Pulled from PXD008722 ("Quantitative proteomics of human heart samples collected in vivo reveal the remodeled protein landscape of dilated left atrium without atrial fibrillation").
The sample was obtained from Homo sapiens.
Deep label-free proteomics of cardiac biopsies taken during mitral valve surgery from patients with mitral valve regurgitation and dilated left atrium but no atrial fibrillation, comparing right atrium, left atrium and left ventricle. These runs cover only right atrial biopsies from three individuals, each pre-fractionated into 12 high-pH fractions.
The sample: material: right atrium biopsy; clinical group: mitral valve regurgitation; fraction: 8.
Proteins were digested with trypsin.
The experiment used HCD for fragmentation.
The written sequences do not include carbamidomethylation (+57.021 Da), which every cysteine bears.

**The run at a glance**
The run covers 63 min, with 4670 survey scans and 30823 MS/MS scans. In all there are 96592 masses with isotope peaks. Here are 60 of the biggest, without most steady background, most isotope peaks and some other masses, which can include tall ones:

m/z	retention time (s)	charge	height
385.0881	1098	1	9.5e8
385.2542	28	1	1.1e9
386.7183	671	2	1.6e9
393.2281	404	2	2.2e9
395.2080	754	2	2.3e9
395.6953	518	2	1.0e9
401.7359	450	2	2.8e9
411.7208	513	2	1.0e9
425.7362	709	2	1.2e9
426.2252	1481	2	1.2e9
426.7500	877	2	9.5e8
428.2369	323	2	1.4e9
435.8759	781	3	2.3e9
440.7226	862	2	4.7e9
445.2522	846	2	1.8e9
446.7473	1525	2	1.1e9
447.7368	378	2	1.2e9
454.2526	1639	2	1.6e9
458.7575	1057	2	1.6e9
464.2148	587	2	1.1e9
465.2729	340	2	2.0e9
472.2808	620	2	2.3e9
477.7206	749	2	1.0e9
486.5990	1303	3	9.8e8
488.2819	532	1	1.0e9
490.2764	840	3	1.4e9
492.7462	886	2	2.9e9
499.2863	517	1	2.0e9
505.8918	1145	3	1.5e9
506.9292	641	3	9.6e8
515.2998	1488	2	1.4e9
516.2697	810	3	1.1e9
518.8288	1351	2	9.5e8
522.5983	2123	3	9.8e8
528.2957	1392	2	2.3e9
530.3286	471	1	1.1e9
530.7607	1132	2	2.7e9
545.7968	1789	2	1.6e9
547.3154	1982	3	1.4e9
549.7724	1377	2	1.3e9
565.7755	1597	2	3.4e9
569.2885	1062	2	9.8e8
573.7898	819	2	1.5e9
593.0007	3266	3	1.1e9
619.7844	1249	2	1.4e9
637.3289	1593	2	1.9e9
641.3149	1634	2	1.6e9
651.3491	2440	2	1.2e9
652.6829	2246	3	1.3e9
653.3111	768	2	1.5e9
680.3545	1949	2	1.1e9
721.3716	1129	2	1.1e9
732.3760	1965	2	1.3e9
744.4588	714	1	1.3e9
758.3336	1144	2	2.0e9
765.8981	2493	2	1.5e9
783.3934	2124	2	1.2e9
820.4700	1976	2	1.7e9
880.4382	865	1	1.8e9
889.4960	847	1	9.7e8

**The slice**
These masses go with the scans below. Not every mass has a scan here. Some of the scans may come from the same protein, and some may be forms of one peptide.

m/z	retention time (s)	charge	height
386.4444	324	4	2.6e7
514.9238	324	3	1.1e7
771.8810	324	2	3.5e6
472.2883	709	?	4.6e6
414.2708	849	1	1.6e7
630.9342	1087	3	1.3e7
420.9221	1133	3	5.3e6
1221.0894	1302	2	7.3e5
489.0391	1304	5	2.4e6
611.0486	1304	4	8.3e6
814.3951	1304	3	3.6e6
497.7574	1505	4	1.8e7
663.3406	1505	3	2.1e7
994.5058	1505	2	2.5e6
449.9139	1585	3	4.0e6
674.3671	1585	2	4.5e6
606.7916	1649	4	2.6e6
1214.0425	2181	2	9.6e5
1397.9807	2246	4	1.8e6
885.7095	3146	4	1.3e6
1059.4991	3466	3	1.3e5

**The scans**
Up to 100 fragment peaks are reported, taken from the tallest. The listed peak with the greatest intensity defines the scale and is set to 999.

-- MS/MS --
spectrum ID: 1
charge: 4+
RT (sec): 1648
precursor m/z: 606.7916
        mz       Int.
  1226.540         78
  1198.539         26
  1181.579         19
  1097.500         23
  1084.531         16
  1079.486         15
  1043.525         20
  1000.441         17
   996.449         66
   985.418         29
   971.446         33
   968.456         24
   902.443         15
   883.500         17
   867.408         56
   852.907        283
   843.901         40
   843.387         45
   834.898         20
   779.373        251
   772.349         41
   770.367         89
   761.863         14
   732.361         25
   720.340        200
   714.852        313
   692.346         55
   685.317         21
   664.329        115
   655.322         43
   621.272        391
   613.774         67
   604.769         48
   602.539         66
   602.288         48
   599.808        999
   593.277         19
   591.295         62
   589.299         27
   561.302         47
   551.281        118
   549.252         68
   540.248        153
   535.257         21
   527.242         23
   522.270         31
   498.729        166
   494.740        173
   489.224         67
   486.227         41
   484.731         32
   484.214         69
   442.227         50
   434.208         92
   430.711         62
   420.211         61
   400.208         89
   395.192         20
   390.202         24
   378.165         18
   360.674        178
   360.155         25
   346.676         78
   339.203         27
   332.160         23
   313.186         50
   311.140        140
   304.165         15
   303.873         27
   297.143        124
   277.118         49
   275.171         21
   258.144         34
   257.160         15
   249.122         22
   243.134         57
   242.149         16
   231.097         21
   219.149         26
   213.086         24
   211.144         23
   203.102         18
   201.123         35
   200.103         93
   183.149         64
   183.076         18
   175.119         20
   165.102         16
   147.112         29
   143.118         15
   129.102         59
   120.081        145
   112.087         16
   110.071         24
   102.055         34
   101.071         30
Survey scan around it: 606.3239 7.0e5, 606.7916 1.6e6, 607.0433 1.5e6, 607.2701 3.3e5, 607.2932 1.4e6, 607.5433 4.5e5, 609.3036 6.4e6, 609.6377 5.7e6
Rank 1: [Gln->pyro-Glu]-QTDRHVFETEPLQASGRPCGR [99%]
Source protein: Xin actin-binding repeat-containing protein 1 (XIRP1, Q702N8)
Fragment ions: [(175.119, "y1"), (489.224, "y4"), (395.192, "y7 2+"), (430.711, "y8 2+"), (494.740, "y9 2+"), (551.281, "y10 2+"), (599.808, "y11 2+"), (400.208, "y11 3+"), (664.329, "y12 2+"), (714.852, "y13 2+"), (779.373, "y14 2+"), (852.907, "y15 2+"), (902.443, "y16 2+"), (213.086, "b2"), (484.214, "b4"), (621.272, "b5"), (311.140, "b5 2+"), (720.340, "b6"), (360.674, "b6 2+"), (867.408, "b7"), (434.208, "b7 2+"), (996.449, "b8"), (498.729, "b8 2+"), (1097.500, "b9"), (549.252, "b9 2+"), (1226.540, "b10"), (613.774, "b10 2+"), (685.317, "y6-NH3"), (772.349, "y7-NH3"), (843.387, "y8-NH3"), (971.446, "y9-NH3"), (486.227, "y9-NH3 2+"), (1084.531, "y10-NH3"), (1181.579, "y11-NH3"), (591.295, "y11-NH3 2+"), (655.322, "y12-H2O 2+"), (770.367, "y14-H2O 2+"), (843.901, "y15-H2O 2+"), (1079.486, "b9-H2O"), (540.248, "b9-H2O 2+"), (604.769, "b10-H2O 2+"), (593.277, "a5"), (692.346, "a6"), (968.456, "a8"), (1198.539, "a10"), (602.288, "precursor-H2O 4+"), (602.539, "precursor-NH3 4+"), (183.149, "int(PL-CO)"), (200.103, "int(QA)"), (203.102, "int(ET-CO)"), (211.144, "int(PL)"), (231.097, "int(ET)"), (242.149, "int(LQ)"), (249.122, "int(FE-CO)"), (277.118, "int(FE)"), (313.186, "int(LQA)"), (339.203, "int(PLQ)"), (360.155, "int(FET-H2O)"), (378.165, "int(FET)"), (101.071, "Imm-Q"), (102.055, "Imm-E"), (110.071, "Imm-H"), (112.087, "Imm-R-NH3"), (120.081, "Imm-F")]

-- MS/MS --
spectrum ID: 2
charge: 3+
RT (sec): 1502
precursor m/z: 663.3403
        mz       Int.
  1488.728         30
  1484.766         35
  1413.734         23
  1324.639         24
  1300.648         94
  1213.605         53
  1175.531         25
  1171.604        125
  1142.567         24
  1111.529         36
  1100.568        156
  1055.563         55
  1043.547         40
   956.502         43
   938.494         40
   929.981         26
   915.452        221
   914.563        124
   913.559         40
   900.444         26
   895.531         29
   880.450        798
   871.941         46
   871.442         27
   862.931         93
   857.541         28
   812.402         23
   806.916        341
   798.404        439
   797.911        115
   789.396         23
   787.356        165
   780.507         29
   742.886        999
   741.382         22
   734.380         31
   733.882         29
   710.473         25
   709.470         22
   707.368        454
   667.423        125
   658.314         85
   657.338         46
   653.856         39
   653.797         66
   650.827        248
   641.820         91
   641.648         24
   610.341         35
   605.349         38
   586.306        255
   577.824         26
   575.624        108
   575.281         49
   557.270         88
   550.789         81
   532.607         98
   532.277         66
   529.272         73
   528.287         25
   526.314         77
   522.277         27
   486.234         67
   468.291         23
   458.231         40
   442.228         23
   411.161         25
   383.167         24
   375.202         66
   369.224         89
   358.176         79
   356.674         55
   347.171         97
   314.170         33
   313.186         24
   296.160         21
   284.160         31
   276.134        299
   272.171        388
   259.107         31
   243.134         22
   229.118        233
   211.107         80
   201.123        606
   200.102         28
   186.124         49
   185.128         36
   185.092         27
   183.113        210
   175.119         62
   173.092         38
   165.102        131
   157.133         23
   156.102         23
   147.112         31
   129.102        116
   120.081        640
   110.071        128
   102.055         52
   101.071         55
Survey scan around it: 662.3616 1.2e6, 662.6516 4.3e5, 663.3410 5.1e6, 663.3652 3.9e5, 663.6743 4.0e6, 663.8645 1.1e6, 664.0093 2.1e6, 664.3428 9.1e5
Rank 1: EVFQALEAGKKEEQEPR [99%]
Source protein: Xin actin-binding repeat-containing protein 1 (XIRP1, Q702N8)
Fragment ions: [(175.119, "y1"), (272.171, "y2"), (529.272, "y4"), (658.314, "y5"), (787.356, "y6"), (915.452, "y7"), (458.231, "y7 2+"), (1043.547, "y8"), (522.277, "y8 2+"), (1100.568, "y9"), (550.789, "y9 2+"), (1171.604, "y10"), (586.306, "y10 2+"), (1300.648, "y11"), (650.827, "y11 2+"), (1413.734, "y12"), (707.368, "y12 2+"), (1484.766, "y13"), (742.886, "y13 2+"), (806.916, "y14 2+"), (880.450, "y15 2+"), (929.981, "y16 2+"), (229.118, "b2"), (575.281, "b5"), (641.820, "y11-H2O 2+"), (733.882, "y13-H2O 2+"), (734.380, "y13-NH3 2+"), (797.911, "y14-H2O 2+"), (798.404, "y14-NH3 2+"), (871.442, "y15-H2O 2+"), (871.941, "y15-NH3 2+"), (211.107, "b2-H2O"), (358.176, "b3-H2O"), (486.234, "b4-H2O"), (557.270, "b5-H2O"), (102.055, "a1"), (201.123, "a2"), (657.338, "precursor-H2O 3+"), (157.133, "int(AL-CO)"), (185.128, "int(AL)"), (186.124, "int(GK)"), (200.102, "int(QA)"), (243.134, "int(LE)"), (276.134, "int(FQ)"), (296.160, "int(ALE-H2O)"), (313.186, "int(QAL)"), (314.170, "int(ALE)"), (347.171, "int(FQA)"), (375.202, "int(VFQ)"), (442.228, "int(QALE)"), (101.071, "Imm-Q"), (120.081, "Imm-F")]

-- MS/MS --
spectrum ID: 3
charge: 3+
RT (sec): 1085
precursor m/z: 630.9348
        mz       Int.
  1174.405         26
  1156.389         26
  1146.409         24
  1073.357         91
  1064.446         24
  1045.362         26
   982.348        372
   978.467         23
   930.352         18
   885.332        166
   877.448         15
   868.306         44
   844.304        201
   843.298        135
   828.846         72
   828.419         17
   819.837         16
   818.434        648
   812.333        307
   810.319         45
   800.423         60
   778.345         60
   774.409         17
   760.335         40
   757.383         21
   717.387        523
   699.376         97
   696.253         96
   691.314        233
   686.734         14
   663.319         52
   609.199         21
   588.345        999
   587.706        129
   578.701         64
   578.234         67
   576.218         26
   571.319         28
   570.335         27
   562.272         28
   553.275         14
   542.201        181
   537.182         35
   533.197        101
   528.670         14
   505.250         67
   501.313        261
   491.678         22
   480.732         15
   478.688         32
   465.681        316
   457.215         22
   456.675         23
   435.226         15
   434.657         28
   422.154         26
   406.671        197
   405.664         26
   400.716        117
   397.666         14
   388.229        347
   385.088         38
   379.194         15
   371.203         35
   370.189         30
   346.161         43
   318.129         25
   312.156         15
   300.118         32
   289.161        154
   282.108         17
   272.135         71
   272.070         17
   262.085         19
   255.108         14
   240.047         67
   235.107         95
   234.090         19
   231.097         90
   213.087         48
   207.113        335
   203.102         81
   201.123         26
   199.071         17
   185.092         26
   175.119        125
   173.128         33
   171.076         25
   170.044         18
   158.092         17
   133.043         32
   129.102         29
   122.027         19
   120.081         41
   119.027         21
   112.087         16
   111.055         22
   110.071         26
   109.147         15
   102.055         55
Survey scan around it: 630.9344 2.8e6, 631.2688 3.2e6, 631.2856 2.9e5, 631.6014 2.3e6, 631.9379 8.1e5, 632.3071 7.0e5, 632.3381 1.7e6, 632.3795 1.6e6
Rank 1: unidentified

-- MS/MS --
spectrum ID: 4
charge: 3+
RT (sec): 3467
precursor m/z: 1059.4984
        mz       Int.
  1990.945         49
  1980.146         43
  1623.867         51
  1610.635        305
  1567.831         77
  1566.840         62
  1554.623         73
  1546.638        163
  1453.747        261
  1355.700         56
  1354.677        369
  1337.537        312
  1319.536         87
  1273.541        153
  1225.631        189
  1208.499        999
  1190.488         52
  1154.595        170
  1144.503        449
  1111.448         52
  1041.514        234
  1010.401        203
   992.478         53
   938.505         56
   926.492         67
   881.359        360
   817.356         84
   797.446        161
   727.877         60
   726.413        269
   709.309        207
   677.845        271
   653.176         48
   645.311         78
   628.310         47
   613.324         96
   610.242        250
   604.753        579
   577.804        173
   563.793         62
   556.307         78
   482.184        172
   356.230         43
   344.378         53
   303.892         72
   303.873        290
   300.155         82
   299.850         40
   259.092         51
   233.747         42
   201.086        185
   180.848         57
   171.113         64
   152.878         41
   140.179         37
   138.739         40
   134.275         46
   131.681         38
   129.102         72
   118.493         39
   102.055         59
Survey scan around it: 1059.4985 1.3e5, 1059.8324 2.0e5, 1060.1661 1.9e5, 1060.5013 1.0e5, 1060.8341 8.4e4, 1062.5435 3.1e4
Rank 1: KNLAEAVAEDLAEVLGSEEPTEGDVQCM[Oxidation]R [99%]
Source protein: Xin actin-binding repeat-containing protein 1 (XIRP1, Q702N8)
Fragment ions: [(482.184, "y3"), (610.242, "y4"), (709.309, "y5"), (881.359, "y7"), (1010.401, "y8"), (1111.448, "y9"), (1208.499, "y10"), (604.753, "y10 2+"), (1337.537, "y11"), (1610.635, "y14"), (356.230, "b3"), (556.307, "b5"), (726.413, "b7"), (797.446, "b8"), (926.492, "b9"), (1041.514, "b10"), (1154.595, "b11"), (577.804, "b11 2+"), (1225.631, "b12"), (613.324, "b12 2+"), (1354.677, "b13"), (677.845, "b13 2+"), (1453.747, "b14"), (1566.840, "b15"), (1623.867, "b16"), (645.311, "y5-CH4SO"), (817.356, "y7-CH4SO"), (1144.503, "y10-CH4SO"), (1190.488, "y10-H2O"), (1273.541, "y11-CH4SO"), (1319.536, "y11-H2O"), (1546.638, "y14-CH4SO"), (171.113, "int(AV)"), (201.086, "int(AE)"), (259.092, "int(EE)"), (300.155, "int(EAV)"), (102.055, "Imm-E"), (1567.831, "b15 isotope")]

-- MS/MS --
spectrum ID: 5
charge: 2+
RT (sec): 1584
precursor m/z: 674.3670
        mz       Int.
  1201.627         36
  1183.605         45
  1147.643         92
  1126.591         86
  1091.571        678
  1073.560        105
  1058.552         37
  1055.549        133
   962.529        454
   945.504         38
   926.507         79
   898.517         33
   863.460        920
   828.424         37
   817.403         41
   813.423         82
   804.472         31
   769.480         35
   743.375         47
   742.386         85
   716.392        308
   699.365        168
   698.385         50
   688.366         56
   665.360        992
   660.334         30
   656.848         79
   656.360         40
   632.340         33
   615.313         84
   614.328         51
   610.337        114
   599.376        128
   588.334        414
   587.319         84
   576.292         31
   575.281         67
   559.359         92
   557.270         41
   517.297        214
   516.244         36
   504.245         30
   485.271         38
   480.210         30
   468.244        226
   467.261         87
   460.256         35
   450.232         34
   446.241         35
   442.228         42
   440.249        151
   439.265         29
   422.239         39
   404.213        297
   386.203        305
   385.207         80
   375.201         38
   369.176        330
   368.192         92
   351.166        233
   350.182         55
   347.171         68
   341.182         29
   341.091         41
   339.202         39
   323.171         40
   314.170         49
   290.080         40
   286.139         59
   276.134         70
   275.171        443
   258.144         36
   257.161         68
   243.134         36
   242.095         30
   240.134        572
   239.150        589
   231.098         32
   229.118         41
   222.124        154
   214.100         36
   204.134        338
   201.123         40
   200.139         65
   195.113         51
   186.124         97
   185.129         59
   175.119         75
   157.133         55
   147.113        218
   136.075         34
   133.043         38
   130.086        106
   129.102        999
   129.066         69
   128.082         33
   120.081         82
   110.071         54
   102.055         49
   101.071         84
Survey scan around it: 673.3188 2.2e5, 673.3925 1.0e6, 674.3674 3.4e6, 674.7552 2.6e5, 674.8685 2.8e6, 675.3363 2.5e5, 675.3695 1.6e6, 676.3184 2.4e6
Rank 1: QKEVFQALEAGK [99%]
Source protein: Xin actin-binding repeat-containing protein 1 (XIRP1, Q702N8)
Fragment ions: [(147.113, "y1"), (204.134, "y2"), (275.171, "y3"), (404.213, "y4"), (517.297, "y5"), (588.334, "y6"), (716.392, "y7"), (863.460, "y8"), (962.529, "y9"), (1091.571, "y10"), (610.337, "y11 2+"), (257.161, "b2"), (386.203, "b3"), (485.271, "b4"), (632.340, "b5"), (1073.560, "b9"), (1201.627, "b11"), (129.102, "y1-H2O"), (130.086, "y1-NH3"), (186.124, "y2-H2O"), (258.144, "y3-NH3"), (698.385, "y7-H2O"), (699.365, "y7-NH3"), (945.504, "y9-NH3"), (239.150, "b2-H2O"), (240.134, "b2-NH3"), (368.192, "b3-H2O"), (369.176, "b3-NH3"), (467.261, "b4-H2O"), (468.244, "b4-NH3"), (614.328, "b5-H2O"), (615.313, "b5-NH3"), (742.386, "b6-H2O"), (743.375, "b6-NH3"), (813.423, "b7-H2O"), (926.507, "b8-H2O"), (1055.549, "b9-H2O"), (1126.591, "b10-H2O"), (1183.605, "b11-H2O"), (101.071, "a1"), (665.360, "precursor-H2O 2+"), (129.066, "int(AG)"), (157.133, "int(AL-CO)"), (185.129, "int(AL)"), (201.123, "int(EV-CO)"), (229.118, "int(EV)"), (243.134, "int(LE)"), (276.134, "int(FQ)"), (314.170, "int(ALE)"), (347.171, "int(FQA)"), (375.201, "int(VFQ)"), (385.207, "int(ALEA)"), (442.228, "int(QALE)"), (446.241, "int(VFQA)"), (460.256, "int(FQAL)"), (504.245, "int(EVFQ)"), (102.055, "Imm-E"), (120.081, "Imm-F")]

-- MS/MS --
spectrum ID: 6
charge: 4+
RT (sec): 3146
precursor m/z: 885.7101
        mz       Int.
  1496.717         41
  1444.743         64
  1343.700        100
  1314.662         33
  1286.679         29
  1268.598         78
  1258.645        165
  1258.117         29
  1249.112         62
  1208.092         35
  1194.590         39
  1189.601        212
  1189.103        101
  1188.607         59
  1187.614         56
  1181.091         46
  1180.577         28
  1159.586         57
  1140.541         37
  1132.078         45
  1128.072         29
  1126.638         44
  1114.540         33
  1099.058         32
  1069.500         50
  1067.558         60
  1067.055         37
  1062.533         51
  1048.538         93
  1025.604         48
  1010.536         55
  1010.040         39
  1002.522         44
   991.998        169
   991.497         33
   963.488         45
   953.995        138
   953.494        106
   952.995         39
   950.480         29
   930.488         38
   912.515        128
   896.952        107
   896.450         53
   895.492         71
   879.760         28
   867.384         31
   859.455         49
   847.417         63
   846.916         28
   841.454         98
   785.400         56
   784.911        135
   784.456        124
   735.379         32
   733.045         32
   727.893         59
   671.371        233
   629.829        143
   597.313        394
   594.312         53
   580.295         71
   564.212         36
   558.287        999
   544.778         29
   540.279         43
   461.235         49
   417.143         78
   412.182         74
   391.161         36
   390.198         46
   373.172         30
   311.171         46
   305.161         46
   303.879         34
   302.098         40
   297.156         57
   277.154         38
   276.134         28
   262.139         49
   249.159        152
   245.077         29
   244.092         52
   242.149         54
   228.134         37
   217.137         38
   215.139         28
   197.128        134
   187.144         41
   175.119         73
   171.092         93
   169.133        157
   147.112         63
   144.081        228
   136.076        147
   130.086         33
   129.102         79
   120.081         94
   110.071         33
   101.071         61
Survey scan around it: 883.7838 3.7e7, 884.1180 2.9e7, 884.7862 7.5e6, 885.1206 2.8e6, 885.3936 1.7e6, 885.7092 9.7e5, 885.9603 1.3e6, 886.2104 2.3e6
Rank 1: VPPPRSPQAQEAPVNIDEGLTGCTIQLLPAQDK [99%]
Source protein: Microtubule-associated protein 1A (MAP1A, P78559)
Fragment ions: [(147.112, "y1"), (262.139, "y2"), (390.198, "y3"), (461.235, "y4"), (558.287, "y5"), (671.371, "y6"), (784.456, "y7"), (912.515, "y8"), (1025.604, "y9"), (1126.638, "y10"), (1286.679, "y11"), (1343.700, "y12"), (1444.743, "y13"), (197.128, "b2"), (1187.614, "b11"), (594.312, "b11 2+"), (1258.645, "b12"), (629.829, "b12 2+"), (727.893, "b14 2+"), (784.911, "b15 2+"), (841.454, "b16 2+"), (963.488, "b18 2+"), (991.998, "b19 2+"), (1048.538, "b20 2+"), (1099.058, "b21 2+"), (1258.117, "b24 2+"), (1314.662, "b25 2+"), (129.102, "y1-H2O"), (130.086, "y1-NH3"), (373.172, "y3-NH3"), (540.279, "y5-H2O"), (895.492, "y8-NH3"), (1249.112, "b24-H2O 2+"), (169.133, "a2"), (187.144, "int(LT-CO)"), (215.139, "int(LT)"), (228.134, "int(NI)"), (242.149, "int(IQ)"), (244.092, "int(QD)"), (245.077, "int(DE)"), (297.156, "int(PQA)"), (302.098, "int(DEG)"), (311.171, "int(PVN)"), (412.182, "int(PAQD)"), (101.071, "Imm-Q")]

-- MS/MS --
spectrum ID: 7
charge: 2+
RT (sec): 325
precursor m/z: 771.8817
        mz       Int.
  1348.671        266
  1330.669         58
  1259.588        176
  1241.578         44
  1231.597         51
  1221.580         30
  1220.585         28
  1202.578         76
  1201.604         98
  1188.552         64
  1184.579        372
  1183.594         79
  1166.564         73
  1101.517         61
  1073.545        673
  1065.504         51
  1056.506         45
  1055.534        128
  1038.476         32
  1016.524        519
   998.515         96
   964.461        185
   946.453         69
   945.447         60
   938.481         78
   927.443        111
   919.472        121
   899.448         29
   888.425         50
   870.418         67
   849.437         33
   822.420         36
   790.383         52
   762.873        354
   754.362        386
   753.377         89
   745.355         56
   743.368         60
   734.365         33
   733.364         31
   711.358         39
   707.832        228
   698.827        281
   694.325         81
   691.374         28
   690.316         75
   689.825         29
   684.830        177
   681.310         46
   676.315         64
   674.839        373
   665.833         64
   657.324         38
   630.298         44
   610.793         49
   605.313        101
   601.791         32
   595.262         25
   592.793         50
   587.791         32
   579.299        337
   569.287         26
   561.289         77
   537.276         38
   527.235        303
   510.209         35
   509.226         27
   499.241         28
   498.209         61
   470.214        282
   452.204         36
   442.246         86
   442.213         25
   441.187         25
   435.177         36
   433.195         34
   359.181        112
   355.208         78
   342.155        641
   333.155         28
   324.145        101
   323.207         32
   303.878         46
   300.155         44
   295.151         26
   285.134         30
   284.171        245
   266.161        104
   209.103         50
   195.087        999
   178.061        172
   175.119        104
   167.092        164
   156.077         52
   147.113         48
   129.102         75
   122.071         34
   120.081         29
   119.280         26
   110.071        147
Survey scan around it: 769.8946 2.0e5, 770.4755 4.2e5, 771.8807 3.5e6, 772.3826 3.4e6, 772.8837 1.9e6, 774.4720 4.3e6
Rank 1: GHFQGPPKDHSAHK [99%]
Source protein: Xin actin-binding repeat-containing protein 1 (XIRP1, Q702N8)
Fragment ions: [(147.113, "y1"), (284.171, "y2"), (355.208, "y3"), (579.299, "y5"), (694.325, "y6"), (822.420, "y7"), (919.472, "y8"), (1016.524, "y9"), (1073.545, "y10"), (537.276, "y10 2+"), (1201.604, "y11"), (1348.671, "y12"), (674.839, "y12 2+"), (743.368, "y13 2+"), (195.087, "b2"), (342.155, "b3"), (470.214, "b4"), (527.235, "b5"), (849.437, "b8"), (964.461, "b9"), (1101.517, "b10"), (1188.552, "b11"), (1259.588, "b12"), (630.298, "b12 2+"), (698.827, "b13 2+"), (129.102, "y1-H2O"), (266.161, "y2-H2O"), (561.289, "y5-H2O"), (676.315, "y6-H2O"), (998.515, "y9-H2O"), (1055.534, "y10-H2O"), (1183.594, "y11-H2O"), (1184.579, "y11-NH3"), (592.793, "y11-NH3 2+"), (1330.669, "y12-H2O"), (665.833, "y12-H2O 2+"), (734.365, "y13-H2O 2+"), (324.145, "b3-H2O"), (452.204, "b4-H2O"), (509.226, "b5-H2O"), (510.209, "b5-NH3"), (946.453, "b9-H2O"), (1241.578, "b12-H2O"), (689.825, "b13-H2O 2+"), (690.316, "b13-NH3 2+"), (167.092, "a2"), (499.241, "a5"), (1231.597, "a12"), (762.873, "precursor-H2O 2+"), (209.103, "int(AH)"), (285.134, "int(HF)"), (323.207, "int(PPK)"), (333.155, "int(FQG)"), (433.195, "int(HSAH)"), (110.071, "Imm-H"), (120.081, "Imm-F")]

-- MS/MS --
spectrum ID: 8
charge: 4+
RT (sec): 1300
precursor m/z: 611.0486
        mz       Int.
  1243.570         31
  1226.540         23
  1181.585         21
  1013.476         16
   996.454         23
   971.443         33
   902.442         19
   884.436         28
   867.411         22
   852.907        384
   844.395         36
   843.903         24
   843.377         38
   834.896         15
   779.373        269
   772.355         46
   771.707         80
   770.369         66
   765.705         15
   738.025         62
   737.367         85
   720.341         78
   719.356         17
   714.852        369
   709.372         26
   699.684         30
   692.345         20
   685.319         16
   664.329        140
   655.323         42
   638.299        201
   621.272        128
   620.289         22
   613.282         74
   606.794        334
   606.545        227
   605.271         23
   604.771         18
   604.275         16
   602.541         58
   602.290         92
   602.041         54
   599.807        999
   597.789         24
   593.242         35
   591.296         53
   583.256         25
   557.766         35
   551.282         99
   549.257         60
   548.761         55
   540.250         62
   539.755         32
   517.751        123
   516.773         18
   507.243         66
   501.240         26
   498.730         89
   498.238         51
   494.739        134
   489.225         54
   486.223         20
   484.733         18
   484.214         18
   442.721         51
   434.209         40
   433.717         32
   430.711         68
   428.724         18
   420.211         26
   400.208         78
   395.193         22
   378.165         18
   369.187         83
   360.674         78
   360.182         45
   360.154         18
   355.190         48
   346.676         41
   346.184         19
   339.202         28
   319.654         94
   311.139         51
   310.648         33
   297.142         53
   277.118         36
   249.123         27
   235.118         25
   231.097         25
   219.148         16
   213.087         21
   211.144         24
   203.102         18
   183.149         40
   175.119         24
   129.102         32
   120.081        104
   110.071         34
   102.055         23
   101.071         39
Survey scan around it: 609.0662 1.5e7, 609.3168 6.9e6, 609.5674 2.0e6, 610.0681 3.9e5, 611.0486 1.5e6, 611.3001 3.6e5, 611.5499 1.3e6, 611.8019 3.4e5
Compared with scan 1, the neutral mass is about 17.03 Da heavier. Shared peaks include scan 1's y10 2+, y11 2+, y11 3+, y12 2+, y13 2+, y14 2+, y15 2+ and y16 2+. Shifted by that mass, divided by the ion's charge: scan 1's b4 to 501.240, b5 to 638.299, b5 2+ to 319.654, b6 to 737.367, b6 2+ to 369.187.
Rank 1: QTDRHVFETEPLQASGRPCGR [99%]
Source protein: Xin actin-binding repeat-containing protein 1 (XIRP1, Q702N8)
Fragment ions: [(175.119, "y1"), (489.225, "y4"), (395.193, "y7 2+"), (430.711, "y8 2+"), (494.739, "y9 2+"), (551.282, "y10 2+"), (599.807, "y11 2+"), (400.208, "y11 3+"), (664.329, "y12 2+"), (714.852, "y13 2+"), (779.373, "y14 2+"), (852.907, "y15 2+"), (902.442, "y16 2+"), (699.684, "y18 3+"), (738.025, "y19 3+"), (771.707, "y20 3+"), (501.240, "b4"), (638.299, "b5"), (319.654, "b5 2+"), (737.367, "b6"), (369.187, "b6 2+"), (884.436, "b7"), (442.721, "b7 2+"), (1013.476, "b8"), (507.243, "b8 2+"), (557.766, "b9 2+"), (1243.570, "b10"), (685.319, "y6-NH3"), (772.355, "y7-NH3"), (971.443, "y9-NH3"), (486.223, "y9-NH3 2+"), (1181.585, "y11-NH3"), (591.296, "y11-NH3 2+"), (655.323, "y12-H2O 2+"), (770.369, "y14-H2O 2+"), (843.903, "y15-H2O 2+"), (844.395, "y15-NH3 2+"), (213.087, "b2-NH3"), (484.214, "b4-NH3"), (620.289, "b5-H2O"), (621.272, "b5-NH3"), (310.648, "b5-H2O 2+"), (311.139, "b5-NH3 2+"), (719.356, "b6-H2O"), (720.341, "b6-NH3"), (360.182, "b6-H2O 2+"), (360.674, "b6-NH3 2+"), (867.411, "b7-NH3"), (433.717, "b7-H2O 2+"), (434.209, "b7-NH3 2+"), (996.454, "b8-NH3"), (498.238, "b8-H2O 2+"), (498.730, "b8-NH3 2+"), (548.761, "b9-H2O 2+"), (549.257, "b9-NH3 2+"), (1226.540, "b10-NH3"), (613.282, "b10-H2O 2+"), (101.071, "a1"), (709.372, "a6"), (606.545, "precursor-H2O 4+"), (606.794, "precursor-NH3 4+"), (183.149, "int(PL-CO)"), (203.102, "int(ET-CO)"), (211.144, "int(PL)"), (231.097, "int(ET)"), (249.123, "int(FE-CO)"), (277.118, "int(FE)"), (339.202, "int(PLQ)"), (360.154, "int(FET-H2O)"), (378.165, "int(FET)"), (102.055, "Imm-E"), (110.071, "Imm-H"), (120.081, "Imm-F")]

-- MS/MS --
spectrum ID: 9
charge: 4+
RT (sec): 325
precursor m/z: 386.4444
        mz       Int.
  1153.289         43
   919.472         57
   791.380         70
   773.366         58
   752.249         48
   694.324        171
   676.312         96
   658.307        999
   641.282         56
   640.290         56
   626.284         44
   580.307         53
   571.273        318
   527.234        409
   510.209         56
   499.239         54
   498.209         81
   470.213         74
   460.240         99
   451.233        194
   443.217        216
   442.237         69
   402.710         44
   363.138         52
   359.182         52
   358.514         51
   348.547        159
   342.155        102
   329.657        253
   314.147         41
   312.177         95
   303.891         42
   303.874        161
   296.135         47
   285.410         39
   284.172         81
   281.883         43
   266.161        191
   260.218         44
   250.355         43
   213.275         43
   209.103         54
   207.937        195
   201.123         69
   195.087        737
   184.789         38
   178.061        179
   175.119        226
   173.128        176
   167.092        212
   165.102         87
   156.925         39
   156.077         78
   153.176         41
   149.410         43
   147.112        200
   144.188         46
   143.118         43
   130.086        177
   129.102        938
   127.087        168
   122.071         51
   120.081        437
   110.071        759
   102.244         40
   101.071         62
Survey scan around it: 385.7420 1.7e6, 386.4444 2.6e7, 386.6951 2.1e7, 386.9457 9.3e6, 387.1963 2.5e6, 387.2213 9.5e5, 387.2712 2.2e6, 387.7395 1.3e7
Same neutral mass as scan 7, at another charge and at about the same time. The peaks in common include that scan's b2, b3, b4, b5, y1, y2, y6 and y8.
Rank 1: GHFQGPPKDHSAHK [99%]
Source protein: Xin actin-binding repeat-containing protein 1 (XIRP1, Q702N8)
Fragment ions: [(147.112, "y1"), (284.172, "y2"), (442.237, "y4"), (694.324, "y6"), (919.472, "y8"), (460.240, "y8 2+"), (195.087, "b2"), (342.155, "b3"), (470.213, "b4"), (527.234, "b5"), (129.102, "y1-H2O"), (130.086, "y1-NH3"), (266.161, "y2-H2O"), (676.312, "y6-H2O"), (402.710, "y7-H2O 2+"), (451.233, "y8-H2O 2+"), (510.209, "b5-NH3"), (167.092, "a2"), (499.239, "a5"), (209.103, "int(AH)"), (296.135, "int(HSA)"), (101.071, "Imm-Q"), (110.071, "Imm-H"), (120.081, "Imm-F")]

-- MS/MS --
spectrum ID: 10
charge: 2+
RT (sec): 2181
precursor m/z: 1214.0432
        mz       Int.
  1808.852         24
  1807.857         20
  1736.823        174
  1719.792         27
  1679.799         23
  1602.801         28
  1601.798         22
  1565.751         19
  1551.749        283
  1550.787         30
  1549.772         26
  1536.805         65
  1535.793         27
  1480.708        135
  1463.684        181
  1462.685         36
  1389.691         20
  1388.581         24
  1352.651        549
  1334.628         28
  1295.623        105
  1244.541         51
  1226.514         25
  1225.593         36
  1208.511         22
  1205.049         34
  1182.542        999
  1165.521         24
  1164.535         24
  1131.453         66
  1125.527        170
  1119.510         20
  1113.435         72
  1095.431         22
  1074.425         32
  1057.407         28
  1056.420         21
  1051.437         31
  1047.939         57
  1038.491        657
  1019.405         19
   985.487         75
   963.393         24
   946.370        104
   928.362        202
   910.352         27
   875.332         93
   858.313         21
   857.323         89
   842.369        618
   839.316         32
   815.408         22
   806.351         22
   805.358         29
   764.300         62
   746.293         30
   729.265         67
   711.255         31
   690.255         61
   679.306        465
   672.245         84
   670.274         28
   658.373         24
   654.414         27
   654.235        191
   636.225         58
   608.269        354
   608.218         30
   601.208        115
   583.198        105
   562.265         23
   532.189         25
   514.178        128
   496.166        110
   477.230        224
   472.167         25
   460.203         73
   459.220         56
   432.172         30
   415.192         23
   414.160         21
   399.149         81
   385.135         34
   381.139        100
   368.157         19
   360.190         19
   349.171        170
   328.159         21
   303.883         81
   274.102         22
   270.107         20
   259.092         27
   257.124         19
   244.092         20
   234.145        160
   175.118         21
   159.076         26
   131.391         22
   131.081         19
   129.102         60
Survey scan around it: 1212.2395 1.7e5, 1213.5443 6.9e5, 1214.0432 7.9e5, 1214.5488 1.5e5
Rank 1: EEGTDSAGQAQGIGSPVYAMQDSK at M+1 [99%]
Source protein: Xin actin-binding repeat-containing protein 1 (XIRP1, Q702N8)
Fragment ions: [(234.145, "y2"), (349.171, "y3"), (477.230, "y4"), (608.269, "y5"), (679.306, "y6"), (842.369, "y7"), (1038.491, "y9"), (1125.527, "y10"), (1182.542, "y11"), (1295.623, "y12"), (1352.651, "y13"), (1480.708, "y14"), (1551.749, "y15"), (1679.799, "y16"), (1736.823, "y17"), (1807.857, "y18"), (259.092, "b2"), (532.189, "b5"), (690.255, "b7"), (875.332, "b9"), (946.370, "b10"), (1074.425, "b11"), (1131.453, "b12"), (1244.541, "b13"), (1388.581, "b15"), (129.102, "y1-H2O"), (459.220, "y4-H2O"), (460.203, "y4-NH3"), (1164.535, "y11-H2O"), (1165.521, "y11-NH3"), (1334.628, "y13-H2O"), (1462.685, "y14-H2O"), (1463.684, "y14-NH3"), (1719.792, "y17-NH3"), (399.149, "b4-H2O"), (514.178, "b5-H2O"), (601.208, "b6-H2O"), (672.245, "b7-H2O"), (729.265, "b8-H2O"), (857.323, "b9-H2O"), (858.313, "b9-NH3"), (928.362, "b10-H2O"), (1056.420, "b11-H2O"), (1057.407, "b11-NH3"), (1113.435, "b12-H2O"), (1226.514, "b13-H2O"), (131.081, "int(GT-CO)"), (159.076, "int(GT)"), (244.092, "int(QD)"), (257.124, "int(AGQ)"), (274.102, "int(GTD)"), (328.159, "int(QAQ)"), (360.190, "int(PVY)"), (562.265, "int(PVYAM)"), (1808.852, "y18 isotope")]

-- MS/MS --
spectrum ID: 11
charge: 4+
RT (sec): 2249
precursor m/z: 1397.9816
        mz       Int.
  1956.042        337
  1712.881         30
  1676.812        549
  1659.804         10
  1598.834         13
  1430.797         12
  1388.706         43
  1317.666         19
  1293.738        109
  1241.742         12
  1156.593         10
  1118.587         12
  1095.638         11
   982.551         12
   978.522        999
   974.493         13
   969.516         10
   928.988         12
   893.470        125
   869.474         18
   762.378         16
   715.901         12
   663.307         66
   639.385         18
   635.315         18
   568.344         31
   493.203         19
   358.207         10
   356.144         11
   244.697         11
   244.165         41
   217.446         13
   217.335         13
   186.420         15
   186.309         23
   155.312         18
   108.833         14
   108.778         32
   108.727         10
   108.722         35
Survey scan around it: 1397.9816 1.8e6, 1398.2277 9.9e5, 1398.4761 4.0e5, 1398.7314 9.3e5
Rank 1: unidentified

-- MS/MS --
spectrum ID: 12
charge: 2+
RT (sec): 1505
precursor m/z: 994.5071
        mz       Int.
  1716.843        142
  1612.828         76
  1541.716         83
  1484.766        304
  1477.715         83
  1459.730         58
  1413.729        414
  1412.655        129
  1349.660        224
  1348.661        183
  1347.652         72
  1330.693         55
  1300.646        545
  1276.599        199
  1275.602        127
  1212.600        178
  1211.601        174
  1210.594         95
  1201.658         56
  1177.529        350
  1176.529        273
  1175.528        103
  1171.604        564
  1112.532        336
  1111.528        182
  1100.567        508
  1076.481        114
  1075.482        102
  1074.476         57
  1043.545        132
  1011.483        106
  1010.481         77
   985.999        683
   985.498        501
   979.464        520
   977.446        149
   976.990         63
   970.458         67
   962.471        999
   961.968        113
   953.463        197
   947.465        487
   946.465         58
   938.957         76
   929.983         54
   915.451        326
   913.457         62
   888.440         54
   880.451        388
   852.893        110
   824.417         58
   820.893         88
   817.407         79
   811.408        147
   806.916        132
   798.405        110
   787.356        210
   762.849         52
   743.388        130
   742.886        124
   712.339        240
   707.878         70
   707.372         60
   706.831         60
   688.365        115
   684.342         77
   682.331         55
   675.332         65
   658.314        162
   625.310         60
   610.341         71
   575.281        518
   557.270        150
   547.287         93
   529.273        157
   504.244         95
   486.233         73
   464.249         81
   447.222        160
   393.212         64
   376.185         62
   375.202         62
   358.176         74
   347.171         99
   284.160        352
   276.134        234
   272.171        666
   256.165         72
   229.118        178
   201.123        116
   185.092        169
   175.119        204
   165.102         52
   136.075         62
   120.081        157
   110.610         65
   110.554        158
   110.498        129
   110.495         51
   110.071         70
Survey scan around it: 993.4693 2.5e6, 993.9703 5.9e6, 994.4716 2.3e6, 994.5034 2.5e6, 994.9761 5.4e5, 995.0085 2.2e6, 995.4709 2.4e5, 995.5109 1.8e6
The same neutral mass as scan 2, in a different charge state and at about the same time. Shared peaks include that scan's y11, y12, y12 2+, y13, y13 2+, y14 2+, y15 2+ and y16 2+.
Rank 1: EVFQALEAGKKEEQEPR [99%]
Source protein: Xin actin-binding repeat-containing protein 1 (XIRP1, Q702N8)
Fragment ions: [(175.119, "y1"), (272.171, "y2"), (529.273, "y4"), (658.314, "y5"), (787.356, "y6"), (915.451, "y7"), (1043.545, "y8"), (1100.567, "y9"), (1171.604, "y10"), (1300.646, "y11"), (1413.729, "y12"), (707.372, "y12 2+"), (1484.766, "y13"), (742.886, "y13 2+"), (1612.828, "y14"), (806.916, "y14 2+"), (880.451, "y15 2+"), (929.983, "y16 2+"), (229.118, "b2"), (376.185, "b3"), (504.244, "b4"), (575.281, "b5"), (688.365, "b6"), (817.407, "b7"), (888.440, "b8"), (1201.658, "b11"), (1330.693, "b12"), (1459.730, "b13"), (1716.843, "b15"), (798.405, "y14-NH3 2+"), (358.176, "b3-H2O"), (486.233, "b4-H2O"), (557.270, "b5-H2O"), (201.123, "a2"), (547.287, "a5"), (985.498, "precursor-H2O 2+"), (985.999, "precursor-NH3 2+"), (276.134, "int(FQ)"), (347.171, "int(FQA)"), (375.202, "int(VFQ)"), (120.081, "Imm-F"), (707.878, "y12 2+ isotope"), (743.388, "y13 2+ isotope")]

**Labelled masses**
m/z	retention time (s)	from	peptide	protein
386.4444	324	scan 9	GHFQGPPKDHSAHK	XIRP1
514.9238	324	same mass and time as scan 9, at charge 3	GHFQGPPKDHSAHK	XIRP1
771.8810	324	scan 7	GHFQGPPKDHSAHK	XIRP1
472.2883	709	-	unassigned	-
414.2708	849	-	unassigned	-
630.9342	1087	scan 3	unassigned	-
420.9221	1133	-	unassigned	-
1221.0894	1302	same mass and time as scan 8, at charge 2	QTDRHVFETEPLQASGRPCGR	XIRP1
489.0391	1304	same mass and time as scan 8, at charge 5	QTDRHVFETEPLQASGRPCGR	XIRP1
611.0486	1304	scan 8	QTDRHVFETEPLQASGRPCGR	XIRP1
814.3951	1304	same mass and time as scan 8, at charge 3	QTDRHVFETEPLQASGRPCGR	XIRP1
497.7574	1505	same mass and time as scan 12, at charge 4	EVFQALEAGKKEEQEPR	XIRP1
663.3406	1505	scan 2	EVFQALEAGKKEEQEPR	XIRP1
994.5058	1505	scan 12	EVFQALEAGKKEEQEPR	XIRP1
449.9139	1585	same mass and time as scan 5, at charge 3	QKEVFQALEAGK	XIRP1
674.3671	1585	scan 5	QKEVFQALEAGK	XIRP1
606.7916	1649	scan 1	[Gln->pyro-Glu]-QTDRHVFETEPLQASGRPCGR	XIRP1
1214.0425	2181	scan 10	EEGTDSAGQAQGIGSPVYAMQDSK at M+1	XIRP1
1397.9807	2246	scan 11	unassigned	-
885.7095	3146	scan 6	VPPPRSPQAQEAPVNIDEGLTGCTIQLLPAQDK	MAP1A
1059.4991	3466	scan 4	KNLAEAVAEDLAEVLGSEEPTEGDVQCM[Oxidation]R	XIRP1

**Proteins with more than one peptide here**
- Scans 1, 2, 4, 5, 7, 8, 9, 10 and 12: 6 peptides of Xin actin-binding repeat-containing protein 1 (XIRP1, Q702N8). These scans cover residues 67-95, 467-490, 657-677, 696-714 and 1572-1585 of its 1843 residues.